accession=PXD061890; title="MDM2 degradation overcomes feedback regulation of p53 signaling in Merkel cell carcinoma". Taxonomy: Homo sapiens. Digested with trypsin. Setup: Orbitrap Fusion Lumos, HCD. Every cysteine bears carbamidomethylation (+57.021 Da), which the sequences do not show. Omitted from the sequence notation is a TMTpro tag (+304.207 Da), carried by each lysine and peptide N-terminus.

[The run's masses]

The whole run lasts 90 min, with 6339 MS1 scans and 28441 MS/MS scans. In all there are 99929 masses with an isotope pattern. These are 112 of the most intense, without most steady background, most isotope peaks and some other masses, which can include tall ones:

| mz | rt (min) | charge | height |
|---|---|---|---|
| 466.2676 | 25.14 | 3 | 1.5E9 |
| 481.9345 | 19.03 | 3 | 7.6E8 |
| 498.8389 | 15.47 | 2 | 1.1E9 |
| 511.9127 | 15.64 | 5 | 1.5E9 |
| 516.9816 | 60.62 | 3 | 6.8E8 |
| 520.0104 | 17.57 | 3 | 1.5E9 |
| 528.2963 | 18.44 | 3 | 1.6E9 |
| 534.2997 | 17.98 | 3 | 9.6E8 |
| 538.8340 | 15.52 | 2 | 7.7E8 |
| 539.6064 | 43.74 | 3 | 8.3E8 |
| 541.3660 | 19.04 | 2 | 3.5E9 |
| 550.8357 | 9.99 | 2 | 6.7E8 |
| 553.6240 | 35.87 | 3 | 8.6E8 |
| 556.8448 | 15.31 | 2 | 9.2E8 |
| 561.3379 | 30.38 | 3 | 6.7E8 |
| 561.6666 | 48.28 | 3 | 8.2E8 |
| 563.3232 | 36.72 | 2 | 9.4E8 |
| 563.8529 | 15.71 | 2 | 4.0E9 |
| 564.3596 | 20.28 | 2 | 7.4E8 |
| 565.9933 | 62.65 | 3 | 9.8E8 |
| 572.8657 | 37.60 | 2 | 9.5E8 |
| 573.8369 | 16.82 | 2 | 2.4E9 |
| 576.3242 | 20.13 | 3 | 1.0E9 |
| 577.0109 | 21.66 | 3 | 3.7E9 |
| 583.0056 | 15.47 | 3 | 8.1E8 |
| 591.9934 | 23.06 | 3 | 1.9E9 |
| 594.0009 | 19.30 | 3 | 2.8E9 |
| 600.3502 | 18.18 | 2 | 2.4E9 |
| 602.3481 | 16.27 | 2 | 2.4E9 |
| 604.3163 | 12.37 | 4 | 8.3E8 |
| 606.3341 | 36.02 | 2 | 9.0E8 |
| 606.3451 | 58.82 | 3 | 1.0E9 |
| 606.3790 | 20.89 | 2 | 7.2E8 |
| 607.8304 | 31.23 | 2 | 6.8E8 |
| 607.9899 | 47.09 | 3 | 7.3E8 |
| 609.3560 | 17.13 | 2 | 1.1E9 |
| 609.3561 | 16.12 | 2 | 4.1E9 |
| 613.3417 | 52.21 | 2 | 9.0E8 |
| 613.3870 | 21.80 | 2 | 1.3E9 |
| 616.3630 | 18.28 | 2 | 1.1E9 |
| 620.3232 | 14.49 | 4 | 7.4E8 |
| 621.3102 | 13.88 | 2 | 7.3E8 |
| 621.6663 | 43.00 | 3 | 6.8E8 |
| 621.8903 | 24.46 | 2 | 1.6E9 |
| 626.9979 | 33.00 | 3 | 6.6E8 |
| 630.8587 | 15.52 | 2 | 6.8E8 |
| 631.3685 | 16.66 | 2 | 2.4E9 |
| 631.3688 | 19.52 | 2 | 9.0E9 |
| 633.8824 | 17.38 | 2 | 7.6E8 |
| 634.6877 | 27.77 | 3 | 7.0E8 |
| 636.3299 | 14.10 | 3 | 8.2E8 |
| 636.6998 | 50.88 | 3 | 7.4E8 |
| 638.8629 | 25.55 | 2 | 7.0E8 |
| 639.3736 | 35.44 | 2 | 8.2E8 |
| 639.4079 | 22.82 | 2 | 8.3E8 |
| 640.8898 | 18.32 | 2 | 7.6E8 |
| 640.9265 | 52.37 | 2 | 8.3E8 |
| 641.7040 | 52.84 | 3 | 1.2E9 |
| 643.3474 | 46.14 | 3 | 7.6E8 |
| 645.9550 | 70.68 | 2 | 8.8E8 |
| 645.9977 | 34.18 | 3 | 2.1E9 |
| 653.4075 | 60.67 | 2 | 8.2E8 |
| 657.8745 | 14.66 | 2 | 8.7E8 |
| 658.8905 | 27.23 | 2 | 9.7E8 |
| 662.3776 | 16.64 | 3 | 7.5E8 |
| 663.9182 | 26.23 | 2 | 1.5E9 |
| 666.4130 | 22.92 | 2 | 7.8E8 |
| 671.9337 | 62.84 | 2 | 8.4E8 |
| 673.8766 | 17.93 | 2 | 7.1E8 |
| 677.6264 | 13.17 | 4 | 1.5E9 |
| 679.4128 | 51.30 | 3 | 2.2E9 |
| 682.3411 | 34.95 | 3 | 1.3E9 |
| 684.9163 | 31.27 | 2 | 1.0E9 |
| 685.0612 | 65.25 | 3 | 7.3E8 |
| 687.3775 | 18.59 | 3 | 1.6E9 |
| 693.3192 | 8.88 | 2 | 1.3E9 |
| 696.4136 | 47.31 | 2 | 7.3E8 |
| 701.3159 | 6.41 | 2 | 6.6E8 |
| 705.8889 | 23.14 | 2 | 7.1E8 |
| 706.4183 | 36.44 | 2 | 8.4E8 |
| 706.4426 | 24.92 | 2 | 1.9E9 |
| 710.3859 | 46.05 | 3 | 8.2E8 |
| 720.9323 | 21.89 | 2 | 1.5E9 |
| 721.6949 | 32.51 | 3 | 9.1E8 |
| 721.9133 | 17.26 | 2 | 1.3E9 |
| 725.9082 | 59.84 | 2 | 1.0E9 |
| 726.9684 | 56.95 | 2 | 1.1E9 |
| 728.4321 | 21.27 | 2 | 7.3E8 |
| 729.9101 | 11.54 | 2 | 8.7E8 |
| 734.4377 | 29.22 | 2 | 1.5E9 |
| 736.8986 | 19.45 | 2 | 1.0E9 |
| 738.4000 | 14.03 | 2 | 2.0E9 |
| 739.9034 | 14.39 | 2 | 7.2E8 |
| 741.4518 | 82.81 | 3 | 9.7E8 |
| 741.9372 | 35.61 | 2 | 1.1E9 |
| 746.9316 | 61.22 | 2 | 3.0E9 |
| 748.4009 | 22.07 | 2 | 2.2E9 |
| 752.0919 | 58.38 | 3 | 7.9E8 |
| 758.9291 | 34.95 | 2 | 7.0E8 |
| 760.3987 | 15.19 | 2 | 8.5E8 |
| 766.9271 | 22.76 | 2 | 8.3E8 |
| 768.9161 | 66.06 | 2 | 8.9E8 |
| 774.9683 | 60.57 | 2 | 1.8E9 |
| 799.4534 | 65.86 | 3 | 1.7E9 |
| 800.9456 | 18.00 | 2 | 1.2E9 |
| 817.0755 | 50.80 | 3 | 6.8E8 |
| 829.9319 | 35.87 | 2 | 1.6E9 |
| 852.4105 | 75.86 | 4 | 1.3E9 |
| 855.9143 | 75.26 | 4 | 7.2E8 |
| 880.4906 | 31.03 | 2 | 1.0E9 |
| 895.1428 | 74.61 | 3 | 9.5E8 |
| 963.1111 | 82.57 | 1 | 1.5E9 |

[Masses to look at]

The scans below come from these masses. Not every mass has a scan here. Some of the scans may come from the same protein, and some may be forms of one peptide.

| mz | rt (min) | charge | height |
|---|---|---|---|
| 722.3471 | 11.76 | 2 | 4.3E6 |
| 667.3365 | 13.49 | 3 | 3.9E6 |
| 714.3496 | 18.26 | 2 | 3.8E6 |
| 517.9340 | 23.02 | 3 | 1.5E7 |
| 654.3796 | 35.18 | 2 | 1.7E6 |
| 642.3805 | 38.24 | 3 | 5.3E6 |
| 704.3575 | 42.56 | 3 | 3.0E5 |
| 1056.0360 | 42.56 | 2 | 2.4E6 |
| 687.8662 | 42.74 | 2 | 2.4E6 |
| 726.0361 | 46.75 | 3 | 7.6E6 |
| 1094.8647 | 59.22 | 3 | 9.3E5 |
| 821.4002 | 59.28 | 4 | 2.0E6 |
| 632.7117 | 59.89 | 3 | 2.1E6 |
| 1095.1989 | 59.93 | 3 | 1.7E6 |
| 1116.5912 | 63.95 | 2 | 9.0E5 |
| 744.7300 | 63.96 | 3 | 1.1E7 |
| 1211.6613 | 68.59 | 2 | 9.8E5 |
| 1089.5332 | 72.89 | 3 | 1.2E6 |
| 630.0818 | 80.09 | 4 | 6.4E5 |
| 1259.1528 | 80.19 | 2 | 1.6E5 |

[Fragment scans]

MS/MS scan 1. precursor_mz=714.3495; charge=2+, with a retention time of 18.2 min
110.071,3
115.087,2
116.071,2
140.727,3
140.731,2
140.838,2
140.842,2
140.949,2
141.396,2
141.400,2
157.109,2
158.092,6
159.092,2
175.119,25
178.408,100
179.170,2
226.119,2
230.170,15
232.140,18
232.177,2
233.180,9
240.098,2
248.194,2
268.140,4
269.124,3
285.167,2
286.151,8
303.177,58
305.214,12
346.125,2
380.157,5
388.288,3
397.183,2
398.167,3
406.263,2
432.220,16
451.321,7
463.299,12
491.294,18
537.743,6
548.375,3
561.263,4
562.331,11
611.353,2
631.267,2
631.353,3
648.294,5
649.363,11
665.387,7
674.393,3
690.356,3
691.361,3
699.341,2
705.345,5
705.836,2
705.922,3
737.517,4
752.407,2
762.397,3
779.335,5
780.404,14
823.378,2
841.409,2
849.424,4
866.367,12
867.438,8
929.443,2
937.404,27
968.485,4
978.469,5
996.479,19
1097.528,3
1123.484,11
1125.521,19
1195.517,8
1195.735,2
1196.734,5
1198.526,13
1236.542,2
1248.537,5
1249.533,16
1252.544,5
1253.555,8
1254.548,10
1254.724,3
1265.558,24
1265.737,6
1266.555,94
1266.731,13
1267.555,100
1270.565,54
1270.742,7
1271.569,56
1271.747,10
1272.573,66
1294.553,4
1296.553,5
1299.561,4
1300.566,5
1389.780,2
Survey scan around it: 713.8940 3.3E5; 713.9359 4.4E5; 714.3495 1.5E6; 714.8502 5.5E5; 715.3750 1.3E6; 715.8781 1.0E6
Proposed peptides:
1. WASMSEEQR, 99%
Source protein: Tyrosine-protein kinase BAZ1B (BAZ1B, Q9UIG0)
Labelled peaks:
157.11,y(1)-H2O
158.09,y(1)-NH3
159.09,imm. W
175.12,y(1)
285.17,y(2)-H2O
286.15,y(2)-NH3
303.18,y(2)
305.21,intact tag
346.13,internal-SEE
432.22,y(3)
463.30,a(1)
491.29,b(1)
561.26,y(4)
562.33,b(2)
631.27,y(5)-NH3
631.35,b(3)-H2O
648.29,y(5)
649.36,b(3)
705.35,prec-H2O++
705.84,prec-NH3++
752.41,a(4)
762.40,b(4)-H2O
779.34,y(6)
780.40,b(4)
849.42,b(5)-H2O
866.37,y(7)
867.44,b(5)
937.40,y(8)
968.49,a(6)
978.47,b(6)-H2O
996.48,b(6)
1097.53,a(7)
1125.52,b(7)
1236.54,b(8)-NH3

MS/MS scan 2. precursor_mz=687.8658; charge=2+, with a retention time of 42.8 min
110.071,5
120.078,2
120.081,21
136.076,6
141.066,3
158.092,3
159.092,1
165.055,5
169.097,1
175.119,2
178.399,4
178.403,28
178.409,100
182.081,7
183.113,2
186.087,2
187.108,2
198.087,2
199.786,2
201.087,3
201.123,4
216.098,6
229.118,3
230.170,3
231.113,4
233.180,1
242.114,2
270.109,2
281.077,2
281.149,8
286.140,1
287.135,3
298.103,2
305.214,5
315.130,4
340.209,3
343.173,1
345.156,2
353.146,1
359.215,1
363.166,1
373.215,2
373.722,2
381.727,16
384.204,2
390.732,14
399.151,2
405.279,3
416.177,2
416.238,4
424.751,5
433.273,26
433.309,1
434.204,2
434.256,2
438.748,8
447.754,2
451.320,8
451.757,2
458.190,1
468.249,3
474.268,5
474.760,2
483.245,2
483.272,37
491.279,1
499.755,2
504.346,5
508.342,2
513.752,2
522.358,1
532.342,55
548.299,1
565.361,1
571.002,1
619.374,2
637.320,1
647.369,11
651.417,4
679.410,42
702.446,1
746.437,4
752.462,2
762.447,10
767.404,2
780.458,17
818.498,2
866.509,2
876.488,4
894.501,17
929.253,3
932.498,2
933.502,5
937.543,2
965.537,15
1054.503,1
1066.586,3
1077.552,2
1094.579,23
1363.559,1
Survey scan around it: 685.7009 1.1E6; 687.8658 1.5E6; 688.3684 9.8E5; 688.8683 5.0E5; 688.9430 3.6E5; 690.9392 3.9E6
Proposed peptides:
1. QVFTNAEVY, 99%
Source protein: Tyrosine-protein kinase BAZ1B (BAZ1B, Q9UIG0)
Labelled peaks:
120.08,imm. F
136.08,imm. Y
182.08,y(1)
281.15,y(2)
287.14,internal-TNA
305.21,intact tag
315.13,internal-NAE
345.16,internal-FTN-H2O
363.17,internal-FTN
405.28,a(1)
416.18,internal-TNAE
433.27,b(1)
434.20,internal-FTNA
504.35,a(2)
532.34,b(2)
651.42,a(3)
679.41,b(3)
752.46,a(4)
762.45,b(4)-H2O
780.46,b(4)
866.51,a(5)
876.49,b(5)-H2O
894.50,b(5)
937.54,a(6)
965.54,b(6)
1066.59,a(7)
1077.55,b(7)-NH3
1094.58,b(7)

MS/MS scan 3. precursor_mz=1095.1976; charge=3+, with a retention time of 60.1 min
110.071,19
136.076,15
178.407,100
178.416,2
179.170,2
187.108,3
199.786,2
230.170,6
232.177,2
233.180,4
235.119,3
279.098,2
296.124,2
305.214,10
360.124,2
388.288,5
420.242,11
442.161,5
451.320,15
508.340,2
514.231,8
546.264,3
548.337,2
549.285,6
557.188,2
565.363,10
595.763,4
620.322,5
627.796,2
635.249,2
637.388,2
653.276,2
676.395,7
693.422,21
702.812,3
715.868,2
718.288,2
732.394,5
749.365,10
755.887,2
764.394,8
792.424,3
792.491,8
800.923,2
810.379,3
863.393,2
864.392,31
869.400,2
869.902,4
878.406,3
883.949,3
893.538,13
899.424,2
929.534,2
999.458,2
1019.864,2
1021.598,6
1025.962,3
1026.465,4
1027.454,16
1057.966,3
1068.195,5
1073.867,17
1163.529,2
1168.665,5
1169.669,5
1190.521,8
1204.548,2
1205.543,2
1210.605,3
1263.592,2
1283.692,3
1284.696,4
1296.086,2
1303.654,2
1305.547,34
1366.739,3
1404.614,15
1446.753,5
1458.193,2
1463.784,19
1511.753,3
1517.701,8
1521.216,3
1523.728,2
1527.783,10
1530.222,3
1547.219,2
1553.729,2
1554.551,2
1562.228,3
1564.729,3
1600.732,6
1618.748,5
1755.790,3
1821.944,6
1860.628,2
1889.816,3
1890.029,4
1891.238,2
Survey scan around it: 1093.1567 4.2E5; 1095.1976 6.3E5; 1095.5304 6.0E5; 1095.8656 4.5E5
Proposed peptides:
1. DEAEDYYDVITHPM[+15.9949]DFQTVQNK isolated at M+1, 98%
Source protein: Tyrosine-protein kinase BAZ1B (BAZ1B, Q9UIG0)
Labelled peaks:
110.07,imm. H
136.08,imm. Y
235.12,internal-HP
279.10,internal-DY
305.21,intact tag
360.12,internal-PM[+15.9949]D
420.24,b(1)
442.16,internal-DYY
451.32,y(1)
548.34,y(2)-NH3
549.29,b(2)
557.19,internal-DYYD
565.36,y(2)
620.32,b(3)
635.25,internal-PM[+15.9949]DFQ
676.40,y(3)-NH3
693.42,y(3)
715.87,y(9)++
732.39,y(10)-CH4SO++
749.37,b(4)
755.89,y(10)-NH3++
764.39,y(10)++
792.49,y(4)
864.39,b(5)
869.40,b(12)-H2O++
869.90,b(12)-H2O++ isotope
878.41,b(12)++
893.54,y(5)
999.46,a(6)
1021.60,y(6)
1027.45,b(6)
1057.97,b(15)++
1168.67,y(7)
1169.67,y(7) isotope
1190.52,b(7)
1283.69,y(8)
1284.70,y(8) isotope
1305.55,b(8)
1366.74,y(9)-CH4SO
1404.61,b(9)
1463.78,y(10)-CH4SO
1517.70,b(10)
1527.78,y(10)
1600.73,b(11)-H2O
1618.75,b(11)

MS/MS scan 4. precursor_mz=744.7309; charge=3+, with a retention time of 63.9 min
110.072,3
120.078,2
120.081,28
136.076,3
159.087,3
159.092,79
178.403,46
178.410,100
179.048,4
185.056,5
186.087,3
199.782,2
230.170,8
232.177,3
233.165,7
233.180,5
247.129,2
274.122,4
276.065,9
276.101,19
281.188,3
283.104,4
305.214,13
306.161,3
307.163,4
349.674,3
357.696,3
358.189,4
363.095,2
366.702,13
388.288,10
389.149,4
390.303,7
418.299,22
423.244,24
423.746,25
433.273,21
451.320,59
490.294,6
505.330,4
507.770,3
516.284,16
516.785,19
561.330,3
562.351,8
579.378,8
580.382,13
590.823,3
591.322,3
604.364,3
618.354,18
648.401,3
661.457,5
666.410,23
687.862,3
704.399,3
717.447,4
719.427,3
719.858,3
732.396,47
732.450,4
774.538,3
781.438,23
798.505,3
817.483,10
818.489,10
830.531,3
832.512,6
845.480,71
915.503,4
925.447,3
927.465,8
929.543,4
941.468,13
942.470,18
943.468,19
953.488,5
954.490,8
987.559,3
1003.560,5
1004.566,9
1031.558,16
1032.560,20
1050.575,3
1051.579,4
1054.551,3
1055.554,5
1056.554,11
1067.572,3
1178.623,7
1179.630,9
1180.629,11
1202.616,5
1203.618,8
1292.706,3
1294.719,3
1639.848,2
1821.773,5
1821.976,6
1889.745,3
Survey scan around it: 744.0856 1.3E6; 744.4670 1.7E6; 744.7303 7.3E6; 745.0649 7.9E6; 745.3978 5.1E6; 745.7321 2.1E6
Proposed peptides:
1. QGQNLWFLCDSQK, 99%
Source protein: Tyrosine-protein kinase BAZ1B (BAZ1B, Q9UIG0)
Labelled peaks:
120.08,imm. F
159.09,imm. W
305.21,intact tag
363.10,internal-CDS
389.15,internal-LCD
433.27,b(1)
451.32,y(1)
490.29,b(2)
562.35,y(2)-NH3
579.38,y(2)
618.35,b(3)
648.40,y(3)-H2O
666.41,y(3)
704.40,a(4)
732.40,b(4)
781.44,y(4)
817.48,a(5)
818.49,a(5) isotope
845.48,b(5)
941.47,y(5)
1003.56,a(6)
1031.56,b(6)
1032.56,b(6) isotope
1054.55,y(6)
1178.62,b(7)
1179.63,b(7) isotope
1180.63,b(7) 2nd isotope

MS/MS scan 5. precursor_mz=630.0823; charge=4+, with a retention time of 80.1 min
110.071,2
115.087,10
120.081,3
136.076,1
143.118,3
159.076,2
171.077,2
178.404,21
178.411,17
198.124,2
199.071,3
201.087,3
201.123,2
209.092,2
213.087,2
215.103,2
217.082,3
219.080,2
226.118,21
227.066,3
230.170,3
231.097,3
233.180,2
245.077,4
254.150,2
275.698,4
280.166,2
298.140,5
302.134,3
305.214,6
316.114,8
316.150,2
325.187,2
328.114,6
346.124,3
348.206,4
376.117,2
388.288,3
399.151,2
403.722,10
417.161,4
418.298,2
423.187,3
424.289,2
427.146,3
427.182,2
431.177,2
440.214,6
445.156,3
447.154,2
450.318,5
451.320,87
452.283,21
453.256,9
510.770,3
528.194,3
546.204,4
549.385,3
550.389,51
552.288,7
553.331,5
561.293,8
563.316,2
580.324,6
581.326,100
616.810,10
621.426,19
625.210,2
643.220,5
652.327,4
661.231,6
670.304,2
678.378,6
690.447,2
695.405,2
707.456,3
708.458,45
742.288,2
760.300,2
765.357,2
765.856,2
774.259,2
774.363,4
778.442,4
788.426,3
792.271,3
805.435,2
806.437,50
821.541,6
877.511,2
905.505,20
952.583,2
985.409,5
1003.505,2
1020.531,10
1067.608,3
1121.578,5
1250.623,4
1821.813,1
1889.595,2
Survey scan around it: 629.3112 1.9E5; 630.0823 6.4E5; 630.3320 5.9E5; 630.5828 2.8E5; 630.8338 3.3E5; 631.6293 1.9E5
Proposed peptides:
1. FEPQVDTEAEDMISAVK, 99%
Source protein: Tyrosine-protein kinase BAZ1B (BAZ1B, Q9UIG0)
Labelled peaks:
120.08,imm. F
159.08,internal-SA
198.12,internal-PQ-CO
199.07,internal-DT-H2O
201.09,internal-EA
201.12,internal-IS
213.09,internal-TE-H2O
215.10,internal-VD
217.08,internal-DT
226.12,internal-PQ
227.07,internal-ED-H2O
231.10,internal-TE
245.08,internal-ED
275.70,y(2)++
298.14,internal-VDT-H2O
302.13,internal-TEA
305.21,intact tag
316.11,internal-AED
316.15,internal-VDT
325.19,internal-PQV
328.11,internal-DTE-H2O
346.12,internal-DTE
376.12,internal-EDM
417.16,internal-DTEA
424.29,a(1)
431.18,internal-TEAE
440.21,internal-PQVD
445.16,internal-EAED
447.15,internal-AEDM
451.32,y(1)
452.28,b(1)
550.39,y(2)
553.33,a(2)
563.32,b(2)-H2O
581.33,b(2)
621.43,y(3)
670.30,internal-PQVDTE
678.38,b(3)
690.45,y(4)-H2O
708.46,y(4)
778.44,a(4)
788.43,b(4)-H2O
806.44,b(4)
821.54,y(5)
877.51,a(5)
905.51,b(5)
952.58,y(6)
1003.51,b(6)-NH3
1020.53,b(6)
1067.61,y(7)
1121.58,b(7)
1250.62,b(8)

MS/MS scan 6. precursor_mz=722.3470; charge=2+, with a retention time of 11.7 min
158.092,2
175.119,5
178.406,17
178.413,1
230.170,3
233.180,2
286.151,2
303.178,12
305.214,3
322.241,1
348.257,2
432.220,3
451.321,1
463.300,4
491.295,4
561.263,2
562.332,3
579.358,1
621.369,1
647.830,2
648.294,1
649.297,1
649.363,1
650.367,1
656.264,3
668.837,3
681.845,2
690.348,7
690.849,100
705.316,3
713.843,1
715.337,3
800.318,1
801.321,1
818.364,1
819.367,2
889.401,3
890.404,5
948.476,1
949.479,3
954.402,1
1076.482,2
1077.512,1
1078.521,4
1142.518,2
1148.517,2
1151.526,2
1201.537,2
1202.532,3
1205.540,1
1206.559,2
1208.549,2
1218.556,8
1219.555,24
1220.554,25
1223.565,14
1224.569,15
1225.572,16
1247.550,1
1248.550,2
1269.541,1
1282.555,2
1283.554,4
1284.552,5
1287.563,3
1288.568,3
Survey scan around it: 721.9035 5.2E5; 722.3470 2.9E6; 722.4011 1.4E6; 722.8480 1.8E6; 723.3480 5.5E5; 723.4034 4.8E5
Against scan 1, this peptide measures about 15.99 Da heavier. The peaks in common include scan 1's b(1), b(2), b(3), y(1), y(2), y(3), y(4) and y(5).
Proposed peptides:
1. WASM[+15.9949]SEEQR, 90%
Source protein: Tyrosine-protein kinase BAZ1B (BAZ1B, Q9UIG0)
Labelled peaks:
158.09,y(1)-NH3
175.12,y(1)
286.15,y(2)-NH3
303.18,y(2)
305.21,intact tag
432.22,y(3)
463.30,a(1)
491.30,b(1)
561.26,y(4)
562.33,b(2)
621.37,a(3)
648.29,y(5)
649.36,b(3)
690.35,prec-CH4SO++
818.36,y(7)-CH4SO
889.40,y(8)-CH4SO
948.48,b(6)-CH4SO
1077.51,b(7)-CH4SO

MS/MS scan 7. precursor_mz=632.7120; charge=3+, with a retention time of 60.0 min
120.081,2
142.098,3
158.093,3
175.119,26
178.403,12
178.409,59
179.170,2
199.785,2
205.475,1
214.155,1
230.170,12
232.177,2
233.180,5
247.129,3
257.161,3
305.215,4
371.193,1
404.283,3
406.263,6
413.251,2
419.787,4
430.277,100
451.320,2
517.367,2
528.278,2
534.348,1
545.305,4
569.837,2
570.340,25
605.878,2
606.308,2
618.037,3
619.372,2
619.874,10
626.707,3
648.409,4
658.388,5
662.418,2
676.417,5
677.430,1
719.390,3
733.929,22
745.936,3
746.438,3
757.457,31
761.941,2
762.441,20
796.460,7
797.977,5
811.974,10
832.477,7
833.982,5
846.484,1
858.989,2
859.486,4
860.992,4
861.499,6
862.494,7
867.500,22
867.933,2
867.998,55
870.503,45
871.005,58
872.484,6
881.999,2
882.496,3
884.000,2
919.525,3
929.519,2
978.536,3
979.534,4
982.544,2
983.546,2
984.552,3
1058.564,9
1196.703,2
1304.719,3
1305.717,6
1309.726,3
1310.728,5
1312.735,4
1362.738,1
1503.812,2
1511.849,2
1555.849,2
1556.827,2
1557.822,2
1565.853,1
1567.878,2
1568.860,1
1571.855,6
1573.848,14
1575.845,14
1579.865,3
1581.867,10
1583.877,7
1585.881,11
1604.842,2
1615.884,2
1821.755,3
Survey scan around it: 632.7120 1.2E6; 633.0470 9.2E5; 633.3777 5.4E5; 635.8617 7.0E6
Proposed peptides:
1. TKWDVLDGVVR, 99%
Source protein: Neuron navigator 2 (NAV2, Q8IVL1)
Labelled peaks:
158.09,y(1)-NH3
175.12,y(1)
257.16,y(2)-NH3
305.22,intact tag
371.19,internal-DGVV
406.26,b(1)
413.25,y(4)-NH3
419.79,b(2)++
430.28,y(4)
528.28,y(5)-NH3
545.31,y(5)
570.34,b(4)++
619.87,b(5)++
626.71,prec-H2O+++
658.39,y(6)
676.42,b(6)++
733.93,b(7)++
745.94,y(10)++
746.44,y(10)++ isotope
757.46,y(7)
762.44,b(8)++
811.97,b(9)++
872.48,y(8)
1058.56,y(9)

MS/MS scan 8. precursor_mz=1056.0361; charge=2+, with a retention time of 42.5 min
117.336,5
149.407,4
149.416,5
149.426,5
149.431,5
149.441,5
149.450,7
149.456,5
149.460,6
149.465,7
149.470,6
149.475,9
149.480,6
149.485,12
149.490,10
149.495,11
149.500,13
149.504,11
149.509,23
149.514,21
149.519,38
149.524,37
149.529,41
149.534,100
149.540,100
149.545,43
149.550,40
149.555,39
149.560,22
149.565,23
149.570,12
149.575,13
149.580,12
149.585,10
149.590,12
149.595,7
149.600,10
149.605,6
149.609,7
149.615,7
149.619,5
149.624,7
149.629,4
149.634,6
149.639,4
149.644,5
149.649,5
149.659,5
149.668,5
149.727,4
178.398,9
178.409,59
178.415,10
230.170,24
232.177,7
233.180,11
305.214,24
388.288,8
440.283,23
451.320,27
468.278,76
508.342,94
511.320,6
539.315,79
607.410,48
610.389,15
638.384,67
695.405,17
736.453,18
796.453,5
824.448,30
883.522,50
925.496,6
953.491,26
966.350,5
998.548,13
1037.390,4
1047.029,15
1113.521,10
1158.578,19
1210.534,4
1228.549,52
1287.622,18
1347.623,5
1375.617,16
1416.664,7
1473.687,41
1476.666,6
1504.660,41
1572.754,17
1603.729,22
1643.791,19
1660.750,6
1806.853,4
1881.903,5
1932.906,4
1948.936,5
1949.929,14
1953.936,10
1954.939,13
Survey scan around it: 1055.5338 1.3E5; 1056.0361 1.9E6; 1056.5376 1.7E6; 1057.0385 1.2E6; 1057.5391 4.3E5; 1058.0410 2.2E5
Proposed peptides:
1. YAVGEECDFEVGK, 99%
Source protein: Tyrosine-protein kinase BAZ1B (BAZ1B, Q9UIG0)
Labelled peaks:
305.21,intact tag
440.28,a(1)
451.32,y(1)
468.28,b(1)
508.34,y(2)
511.32,a(2)
539.32,b(2)
607.41,y(3)
610.39,a(3)
638.38,b(3)
695.41,b(4)
736.45,y(4)
796.45,a(5)
824.45,b(5)
883.52,y(5)
925.50,a(6)
953.49,b(6)
998.55,y(6)
1047.03,prec-H2O++
1113.52,b(7)
1158.58,y(7)
1210.53,b(8)-H2O
1228.55,b(8)
1287.62,y(8)
1347.62,a(9)
1375.62,b(9)
1416.66,y(9)
1473.69,y(10)
1476.67,a(10)
1504.66,b(10)
1572.75,y(11)
1603.73,b(11)
1643.79,y(12)
1660.75,b(12)

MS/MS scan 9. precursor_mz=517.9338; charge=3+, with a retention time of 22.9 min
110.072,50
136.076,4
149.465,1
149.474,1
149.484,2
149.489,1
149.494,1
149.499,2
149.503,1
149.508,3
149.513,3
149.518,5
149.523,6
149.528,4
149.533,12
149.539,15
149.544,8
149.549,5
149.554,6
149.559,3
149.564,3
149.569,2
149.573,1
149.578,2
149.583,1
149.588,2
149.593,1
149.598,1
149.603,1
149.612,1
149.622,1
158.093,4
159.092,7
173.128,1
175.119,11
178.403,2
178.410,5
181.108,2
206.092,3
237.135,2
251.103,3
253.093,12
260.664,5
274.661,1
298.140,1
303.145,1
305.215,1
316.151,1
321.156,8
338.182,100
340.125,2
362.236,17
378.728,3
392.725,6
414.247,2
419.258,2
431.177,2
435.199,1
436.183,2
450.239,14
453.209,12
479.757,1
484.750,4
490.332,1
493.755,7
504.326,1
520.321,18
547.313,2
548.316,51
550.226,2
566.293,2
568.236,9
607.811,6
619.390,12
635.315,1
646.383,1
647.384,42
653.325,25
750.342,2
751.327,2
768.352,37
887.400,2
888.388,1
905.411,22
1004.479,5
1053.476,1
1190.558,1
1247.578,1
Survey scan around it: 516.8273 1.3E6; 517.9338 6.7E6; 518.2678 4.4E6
Proposed peptides:
1. GWVHDSIDYR, 99%
Source protein: Tyrosine-protein kinase BAZ1B (BAZ1B, Q9UIG0)
Labelled peaks:
110.07,imm. H
136.08,imm. Y
158.09,y(1)-NH3
159.09,imm. W
175.12,y(1)
237.14,internal-VH
253.09,internal-HD
298.14,internal-DSI-H2O
305.22,intact tag
316.15,internal-DSI
321.16,y(2)-NH3
338.18,y(2)
340.13,internal-HDS
362.24,b(1)
392.73,b(4)++
431.18,internal-DSID
435.20,y(3)-H2O
436.18,y(3)-NH3
450.24,b(5)++
453.21,y(3)
484.75,b(6)-H2O++
493.76,b(6)++
520.32,a(2)
548.32,b(2)
566.29,y(4)
607.81,b(8)++
619.39,a(3)
635.32,y(5)-H2O
647.38,b(3)
653.33,y(5)
750.34,y(6)-H2O
751.33,y(6)-NH3
768.35,y(6)
887.40,y(7)-H2O
888.39,y(7)-NH3
905.41,y(7)
1004.48,y(8)
1190.56,y(9)

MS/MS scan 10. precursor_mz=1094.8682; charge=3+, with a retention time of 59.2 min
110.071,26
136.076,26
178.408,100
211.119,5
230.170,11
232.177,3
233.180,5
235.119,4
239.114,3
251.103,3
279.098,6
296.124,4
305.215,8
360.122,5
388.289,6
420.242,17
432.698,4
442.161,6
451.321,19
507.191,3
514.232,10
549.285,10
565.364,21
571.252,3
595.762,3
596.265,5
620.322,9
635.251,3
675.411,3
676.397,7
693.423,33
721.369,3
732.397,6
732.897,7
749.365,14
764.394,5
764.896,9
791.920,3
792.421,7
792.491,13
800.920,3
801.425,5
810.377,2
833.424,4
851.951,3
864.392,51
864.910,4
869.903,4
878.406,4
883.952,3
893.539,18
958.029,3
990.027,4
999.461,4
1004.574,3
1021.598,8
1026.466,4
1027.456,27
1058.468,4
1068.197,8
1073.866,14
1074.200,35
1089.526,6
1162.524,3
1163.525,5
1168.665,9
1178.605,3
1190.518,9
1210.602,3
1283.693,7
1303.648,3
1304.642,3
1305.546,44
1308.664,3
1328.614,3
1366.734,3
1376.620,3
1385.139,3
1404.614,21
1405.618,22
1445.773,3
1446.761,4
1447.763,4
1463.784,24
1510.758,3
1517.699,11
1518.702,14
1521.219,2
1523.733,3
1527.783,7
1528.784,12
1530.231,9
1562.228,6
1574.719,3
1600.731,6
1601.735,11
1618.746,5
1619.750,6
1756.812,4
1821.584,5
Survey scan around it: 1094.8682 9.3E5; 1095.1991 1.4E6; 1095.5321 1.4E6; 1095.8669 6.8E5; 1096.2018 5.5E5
Proposed peptides:
1. DEAEDYYDVITHPM[+15.9949]DFQTVQNK, 99%
Source protein: Tyrosine-protein kinase BAZ1B (BAZ1B, Q9UIG0)
Labelled peaks:
110.07,imm. H
136.08,imm. Y
211.12,internal-TH-CO
235.12,internal-HP
239.11,internal-TH
251.10,internal-DY-CO
279.10,internal-DY
305.22,intact tag
360.12,internal-PM[+15.9949]D
420.24,b(1)
442.16,internal-DYY
451.32,y(1)
507.19,internal-PM[+15.9949]DF
549.29,b(2)
565.36,y(2)
620.32,b(3)
635.25,internal-PM[+15.9949]DFQ
675.41,y(3)-H2O
676.40,y(3)-NH3
693.42,y(3)
721.37,a(4)
732.40,y(10)-CH4SO++
732.90,y(10)-CH4SO++ isotope
749.37,b(4)
764.39,y(10)++
792.49,y(4)
864.39,b(5)
878.41,b(12)++
893.54,y(5)
999.46,a(6)
1004.57,y(6)-NH3
1021.60,y(6)
1027.46,b(6)
1162.52,a(7)
1168.67,y(7)
1190.52,b(7)
1283.69,y(8)
1305.55,b(8)
1366.73,y(9)-CH4SO
1376.62,a(9)
1404.61,b(9)
1405.62,b(9) isotope
1463.78,y(10)-CH4SO
1510.76,y(10)-NH3
1517.70,b(10)
1518.70,b(10) isotope
1527.78,y(10)
1528.78,y(10) isotope
1600.73,b(11)-H2O
1601.74,b(11)-H2O isotope
1618.75,b(11)
1619.75,b(11) isotope

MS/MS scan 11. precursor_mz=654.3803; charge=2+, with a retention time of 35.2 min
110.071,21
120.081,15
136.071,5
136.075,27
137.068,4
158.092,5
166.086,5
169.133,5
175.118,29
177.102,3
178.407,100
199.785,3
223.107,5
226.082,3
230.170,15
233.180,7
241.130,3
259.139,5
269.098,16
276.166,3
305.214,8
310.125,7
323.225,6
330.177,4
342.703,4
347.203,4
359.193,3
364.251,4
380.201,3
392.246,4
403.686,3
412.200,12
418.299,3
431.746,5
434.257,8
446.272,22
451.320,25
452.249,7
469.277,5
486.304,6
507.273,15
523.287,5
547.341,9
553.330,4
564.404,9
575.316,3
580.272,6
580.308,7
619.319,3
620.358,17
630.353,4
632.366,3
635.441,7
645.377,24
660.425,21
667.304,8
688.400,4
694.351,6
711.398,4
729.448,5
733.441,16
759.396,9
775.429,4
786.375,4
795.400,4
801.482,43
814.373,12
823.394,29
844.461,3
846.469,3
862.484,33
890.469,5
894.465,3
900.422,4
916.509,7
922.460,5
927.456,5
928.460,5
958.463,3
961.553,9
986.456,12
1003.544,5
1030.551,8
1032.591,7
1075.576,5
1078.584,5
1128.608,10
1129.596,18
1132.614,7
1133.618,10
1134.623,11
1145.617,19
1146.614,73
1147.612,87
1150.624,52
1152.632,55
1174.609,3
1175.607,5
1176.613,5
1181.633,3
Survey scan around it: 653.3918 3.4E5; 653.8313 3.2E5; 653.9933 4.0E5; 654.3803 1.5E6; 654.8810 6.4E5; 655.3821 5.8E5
Proposed peptides:
1. SDLIEVATR, 99%
Source protein: Tyrosine-protein kinase BAZ1B (BAZ1B, Q9UIG0)
Labelled peaks:
158.09,y(1)-NH3
175.12,y(1)
259.14,y(2)-NH3
276.17,y(2)
305.21,intact tag
330.18,y(3)-NH3
347.20,y(3)
364.25,a(1)
392.25,b(1)
446.27,y(4)
507.27,b(2)
575.32,y(5)
620.36,b(3)
645.38,prec-H2O++
688.40,y(6)
733.44,b(4)
801.48,y(7)
862.48,b(5)
916.51,y(8)
961.55,b(6)
1032.59,b(7)

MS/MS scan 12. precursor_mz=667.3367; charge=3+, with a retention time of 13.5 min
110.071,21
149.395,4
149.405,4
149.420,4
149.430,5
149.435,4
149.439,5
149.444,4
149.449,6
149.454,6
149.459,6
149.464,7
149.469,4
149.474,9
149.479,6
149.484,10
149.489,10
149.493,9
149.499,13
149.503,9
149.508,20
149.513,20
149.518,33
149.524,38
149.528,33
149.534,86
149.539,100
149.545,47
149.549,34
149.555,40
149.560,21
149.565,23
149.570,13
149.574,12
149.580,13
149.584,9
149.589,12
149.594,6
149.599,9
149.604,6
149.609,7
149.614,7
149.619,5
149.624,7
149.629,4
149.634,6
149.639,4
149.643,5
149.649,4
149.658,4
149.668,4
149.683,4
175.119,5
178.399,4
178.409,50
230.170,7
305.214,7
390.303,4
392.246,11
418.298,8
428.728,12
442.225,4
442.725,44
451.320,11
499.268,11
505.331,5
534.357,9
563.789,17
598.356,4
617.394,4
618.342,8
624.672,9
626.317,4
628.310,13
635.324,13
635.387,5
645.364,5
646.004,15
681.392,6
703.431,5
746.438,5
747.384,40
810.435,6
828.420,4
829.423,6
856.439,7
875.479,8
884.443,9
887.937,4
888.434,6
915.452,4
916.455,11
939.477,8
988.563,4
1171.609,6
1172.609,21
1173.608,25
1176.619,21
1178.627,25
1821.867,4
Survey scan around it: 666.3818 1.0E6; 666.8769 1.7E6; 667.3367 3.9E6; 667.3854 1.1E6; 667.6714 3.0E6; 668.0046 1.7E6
Proposed peptides:
1. SPEEHLEEM[+15.9949]M[+15.9949]K, 99%
Source protein: Tyrosine-protein kinase BAZ1B (BAZ1B, Q9UIG0)
Labelled peaks:
110.07,imm. H
305.21,intact tag
392.25,b(1)
442.73,b(5)++
451.32,y(1)
499.27,b(6)++
534.36,y(2)-CH4SO
563.79,b(7)++
598.36,y(2)
618.34,b(3)
628.31,b(8)++
646.00,prec-CH4SO+++
681.39,y(3)-CH4SO
747.38,b(4)
810.44,y(4)-CH4SO
884.44,b(5)
939.48,y(5)-CH4SO

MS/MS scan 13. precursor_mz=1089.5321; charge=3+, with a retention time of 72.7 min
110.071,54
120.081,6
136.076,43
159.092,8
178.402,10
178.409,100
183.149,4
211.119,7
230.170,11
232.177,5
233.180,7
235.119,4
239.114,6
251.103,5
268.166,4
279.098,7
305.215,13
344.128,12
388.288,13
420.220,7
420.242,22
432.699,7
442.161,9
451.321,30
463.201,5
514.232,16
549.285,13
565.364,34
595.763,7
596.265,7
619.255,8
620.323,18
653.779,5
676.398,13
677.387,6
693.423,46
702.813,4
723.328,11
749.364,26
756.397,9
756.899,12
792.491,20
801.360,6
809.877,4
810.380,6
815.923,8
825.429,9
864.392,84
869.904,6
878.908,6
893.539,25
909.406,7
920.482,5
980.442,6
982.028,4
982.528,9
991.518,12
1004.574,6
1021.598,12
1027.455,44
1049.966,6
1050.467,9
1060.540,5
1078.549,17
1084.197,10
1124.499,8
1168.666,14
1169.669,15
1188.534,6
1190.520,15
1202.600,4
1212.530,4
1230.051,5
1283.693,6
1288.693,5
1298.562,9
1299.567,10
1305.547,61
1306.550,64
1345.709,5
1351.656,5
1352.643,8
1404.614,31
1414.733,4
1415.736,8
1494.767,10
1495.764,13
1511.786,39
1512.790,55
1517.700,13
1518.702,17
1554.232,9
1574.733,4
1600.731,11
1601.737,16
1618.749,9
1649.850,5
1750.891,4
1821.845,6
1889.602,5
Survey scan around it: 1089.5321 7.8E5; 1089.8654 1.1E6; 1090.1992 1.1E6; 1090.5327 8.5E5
Against scan 10, the neutral mass is about 16.01 Da lighter. The peaks in common include that scan's y(1), y(2), y(3), y(4), y(5), y(6), y(7) and y(8). Shifted by that mass, divided by the ion's charge: scan 10's y(10) to 1511.79, y(10)++ to 756.40.
Proposed peptides:
1. DEAEDYYDVITHPMDFQTVQNK, 99%
Source protein: Tyrosine-protein kinase BAZ1B (BAZ1B, Q9UIG0)
Labelled peaks:
110.07,imm. H
120.08,imm. F
136.08,imm. Y
211.12,internal-TH-CO
235.12,internal-HP
239.11,internal-TH
251.10,internal-DY-CO
279.10,internal-DY
305.22,intact tag
344.13,internal-PMD
420.24,b(1)
442.16,internal-DYY
451.32,y(1)
549.29,b(2)
565.36,y(2)
619.26,internal-PMDFQ
620.32,b(3)
676.40,y(3)-NH3
693.42,y(3)
749.36,b(4)
756.40,y(10)++
756.90,y(10)++ isotope
792.49,y(4)
815.92,y(11)-H2O++
864.39,b(5)
893.54,y(5)
1004.57,y(6)-NH3
1021.60,y(6)
1027.46,b(6)
1049.97,b(15)++
1050.47,b(15)++ isotope
1168.67,y(7)
1169.67,y(7) isotope
1190.52,b(7)
1283.69,y(8)
1305.55,b(8)
1306.55,b(8) isotope
1404.61,b(9)
1414.73,y(9)
1494.77,y(10)-NH3
1495.76,y(10)-NH3 isotope
1511.79,y(10)
1512.79,y(10) isotope
1517.70,b(10)
1518.70,b(10) isotope
1600.73,b(11)-H2O
1601.74,b(11)-H2O isotope
1618.75,b(11)

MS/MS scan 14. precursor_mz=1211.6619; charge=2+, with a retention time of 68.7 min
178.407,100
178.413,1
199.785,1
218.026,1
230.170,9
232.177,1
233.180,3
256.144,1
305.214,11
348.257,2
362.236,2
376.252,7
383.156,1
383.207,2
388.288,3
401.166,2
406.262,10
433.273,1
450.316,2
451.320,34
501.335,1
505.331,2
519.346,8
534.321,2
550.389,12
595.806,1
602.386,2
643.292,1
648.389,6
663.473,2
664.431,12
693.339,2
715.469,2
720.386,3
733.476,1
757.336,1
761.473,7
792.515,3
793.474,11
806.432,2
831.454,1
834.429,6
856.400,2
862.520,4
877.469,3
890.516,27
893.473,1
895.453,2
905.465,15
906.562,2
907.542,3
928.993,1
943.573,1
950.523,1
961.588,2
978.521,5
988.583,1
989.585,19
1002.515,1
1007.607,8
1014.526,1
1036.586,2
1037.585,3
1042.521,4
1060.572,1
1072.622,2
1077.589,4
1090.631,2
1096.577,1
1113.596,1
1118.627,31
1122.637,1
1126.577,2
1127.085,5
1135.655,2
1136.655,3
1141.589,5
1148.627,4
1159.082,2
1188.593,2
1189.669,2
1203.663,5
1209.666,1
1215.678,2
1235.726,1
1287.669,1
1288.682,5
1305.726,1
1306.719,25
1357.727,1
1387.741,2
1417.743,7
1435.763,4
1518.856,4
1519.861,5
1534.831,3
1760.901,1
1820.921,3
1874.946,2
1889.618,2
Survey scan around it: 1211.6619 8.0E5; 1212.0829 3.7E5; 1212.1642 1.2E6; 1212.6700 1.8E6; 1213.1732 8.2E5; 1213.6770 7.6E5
Proposed peptides:
1. AGTGENAPWVVEDELVK, 99%
Source protein: Tyrosine-protein kinase BAZ1B (BAZ1B, Q9UIG0)
Labelled peaks:
305.21,intact tag
348.26,a(1)
376.25,b(1)
383.21,internal-PWV
433.27,b(2)
451.32,y(1)
534.32,b(3)
550.39,y(2)
663.47,y(3)
720.39,b(5)
792.52,y(4)
806.43,a(6)
834.43,b(6)
877.47,a(7)
890.52,y(5)-NH3
905.47,b(7)
907.54,y(5)
1002.52,b(8)
1036.59,y(6)
1118.63,y(7)-NH3
1135.66,y(7)
1136.66,y(7) isotope
1188.59,b(9)
1287.67,b(10)

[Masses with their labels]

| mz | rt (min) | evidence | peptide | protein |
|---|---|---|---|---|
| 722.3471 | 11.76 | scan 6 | WASM[+15.9949]SEEQR | BAZ1B |
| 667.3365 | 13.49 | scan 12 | SPEEHLEEM[+15.9949]M[+15.9949]K | BAZ1B |
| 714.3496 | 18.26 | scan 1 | WASMSEEQR | BAZ1B |
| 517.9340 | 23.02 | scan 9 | GWVHDSIDYR | BAZ1B |
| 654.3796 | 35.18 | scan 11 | SDLIEVATR | BAZ1B |
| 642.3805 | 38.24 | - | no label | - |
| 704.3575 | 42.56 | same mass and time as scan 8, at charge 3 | YAVGEECDFEVGK | BAZ1B |
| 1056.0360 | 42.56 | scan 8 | YAVGEECDFEVGK | BAZ1B |
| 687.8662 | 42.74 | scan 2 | QVFTNAEVY | BAZ1B |
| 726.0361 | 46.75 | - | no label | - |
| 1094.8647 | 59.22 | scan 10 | DEAEDYYDVITHPM[+15.9949]DFQTVQNK | BAZ1B |
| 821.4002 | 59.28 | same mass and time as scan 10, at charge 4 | DEAEDYYDVITHPM[+15.9949]DFQTVQNK | BAZ1B |
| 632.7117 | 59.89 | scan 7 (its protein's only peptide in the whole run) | TKWDVLDGVVR | NAV2 (rests on one peptide) |
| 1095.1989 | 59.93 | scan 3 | DEAEDYYDVITHPM[+15.9949]DFQTVQNK isolated at M+1 | BAZ1B |
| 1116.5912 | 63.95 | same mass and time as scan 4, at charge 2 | QGQNLWFLCDSQK | BAZ1B |
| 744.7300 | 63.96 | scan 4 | QGQNLWFLCDSQK | BAZ1B |
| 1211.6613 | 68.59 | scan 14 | AGTGENAPWVVEDELVK | BAZ1B |
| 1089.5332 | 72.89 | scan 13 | DEAEDYYDVITHPMDFQTVQNK | BAZ1B |
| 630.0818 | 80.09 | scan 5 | FEPQVDTEAEDMISAVK | BAZ1B |
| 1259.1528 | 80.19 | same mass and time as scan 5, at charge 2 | FEPQVDTEAEDMISAVK | BAZ1B |

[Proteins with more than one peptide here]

- Scans 1, 2, 3, 4, 5, 6, 8, 9, 10, 11, 12, 13 and 14: 10 peptides of Tyrosine-protein kinase BAZ1B (BAZ1B, Q9UIG0). These scans cover residues 114-126, 264-280, 361-371, 535-543, 827-843, 927-936, 986-998, 1057-1065, 1371-1392 and 1410-1418 of its 1483 residues.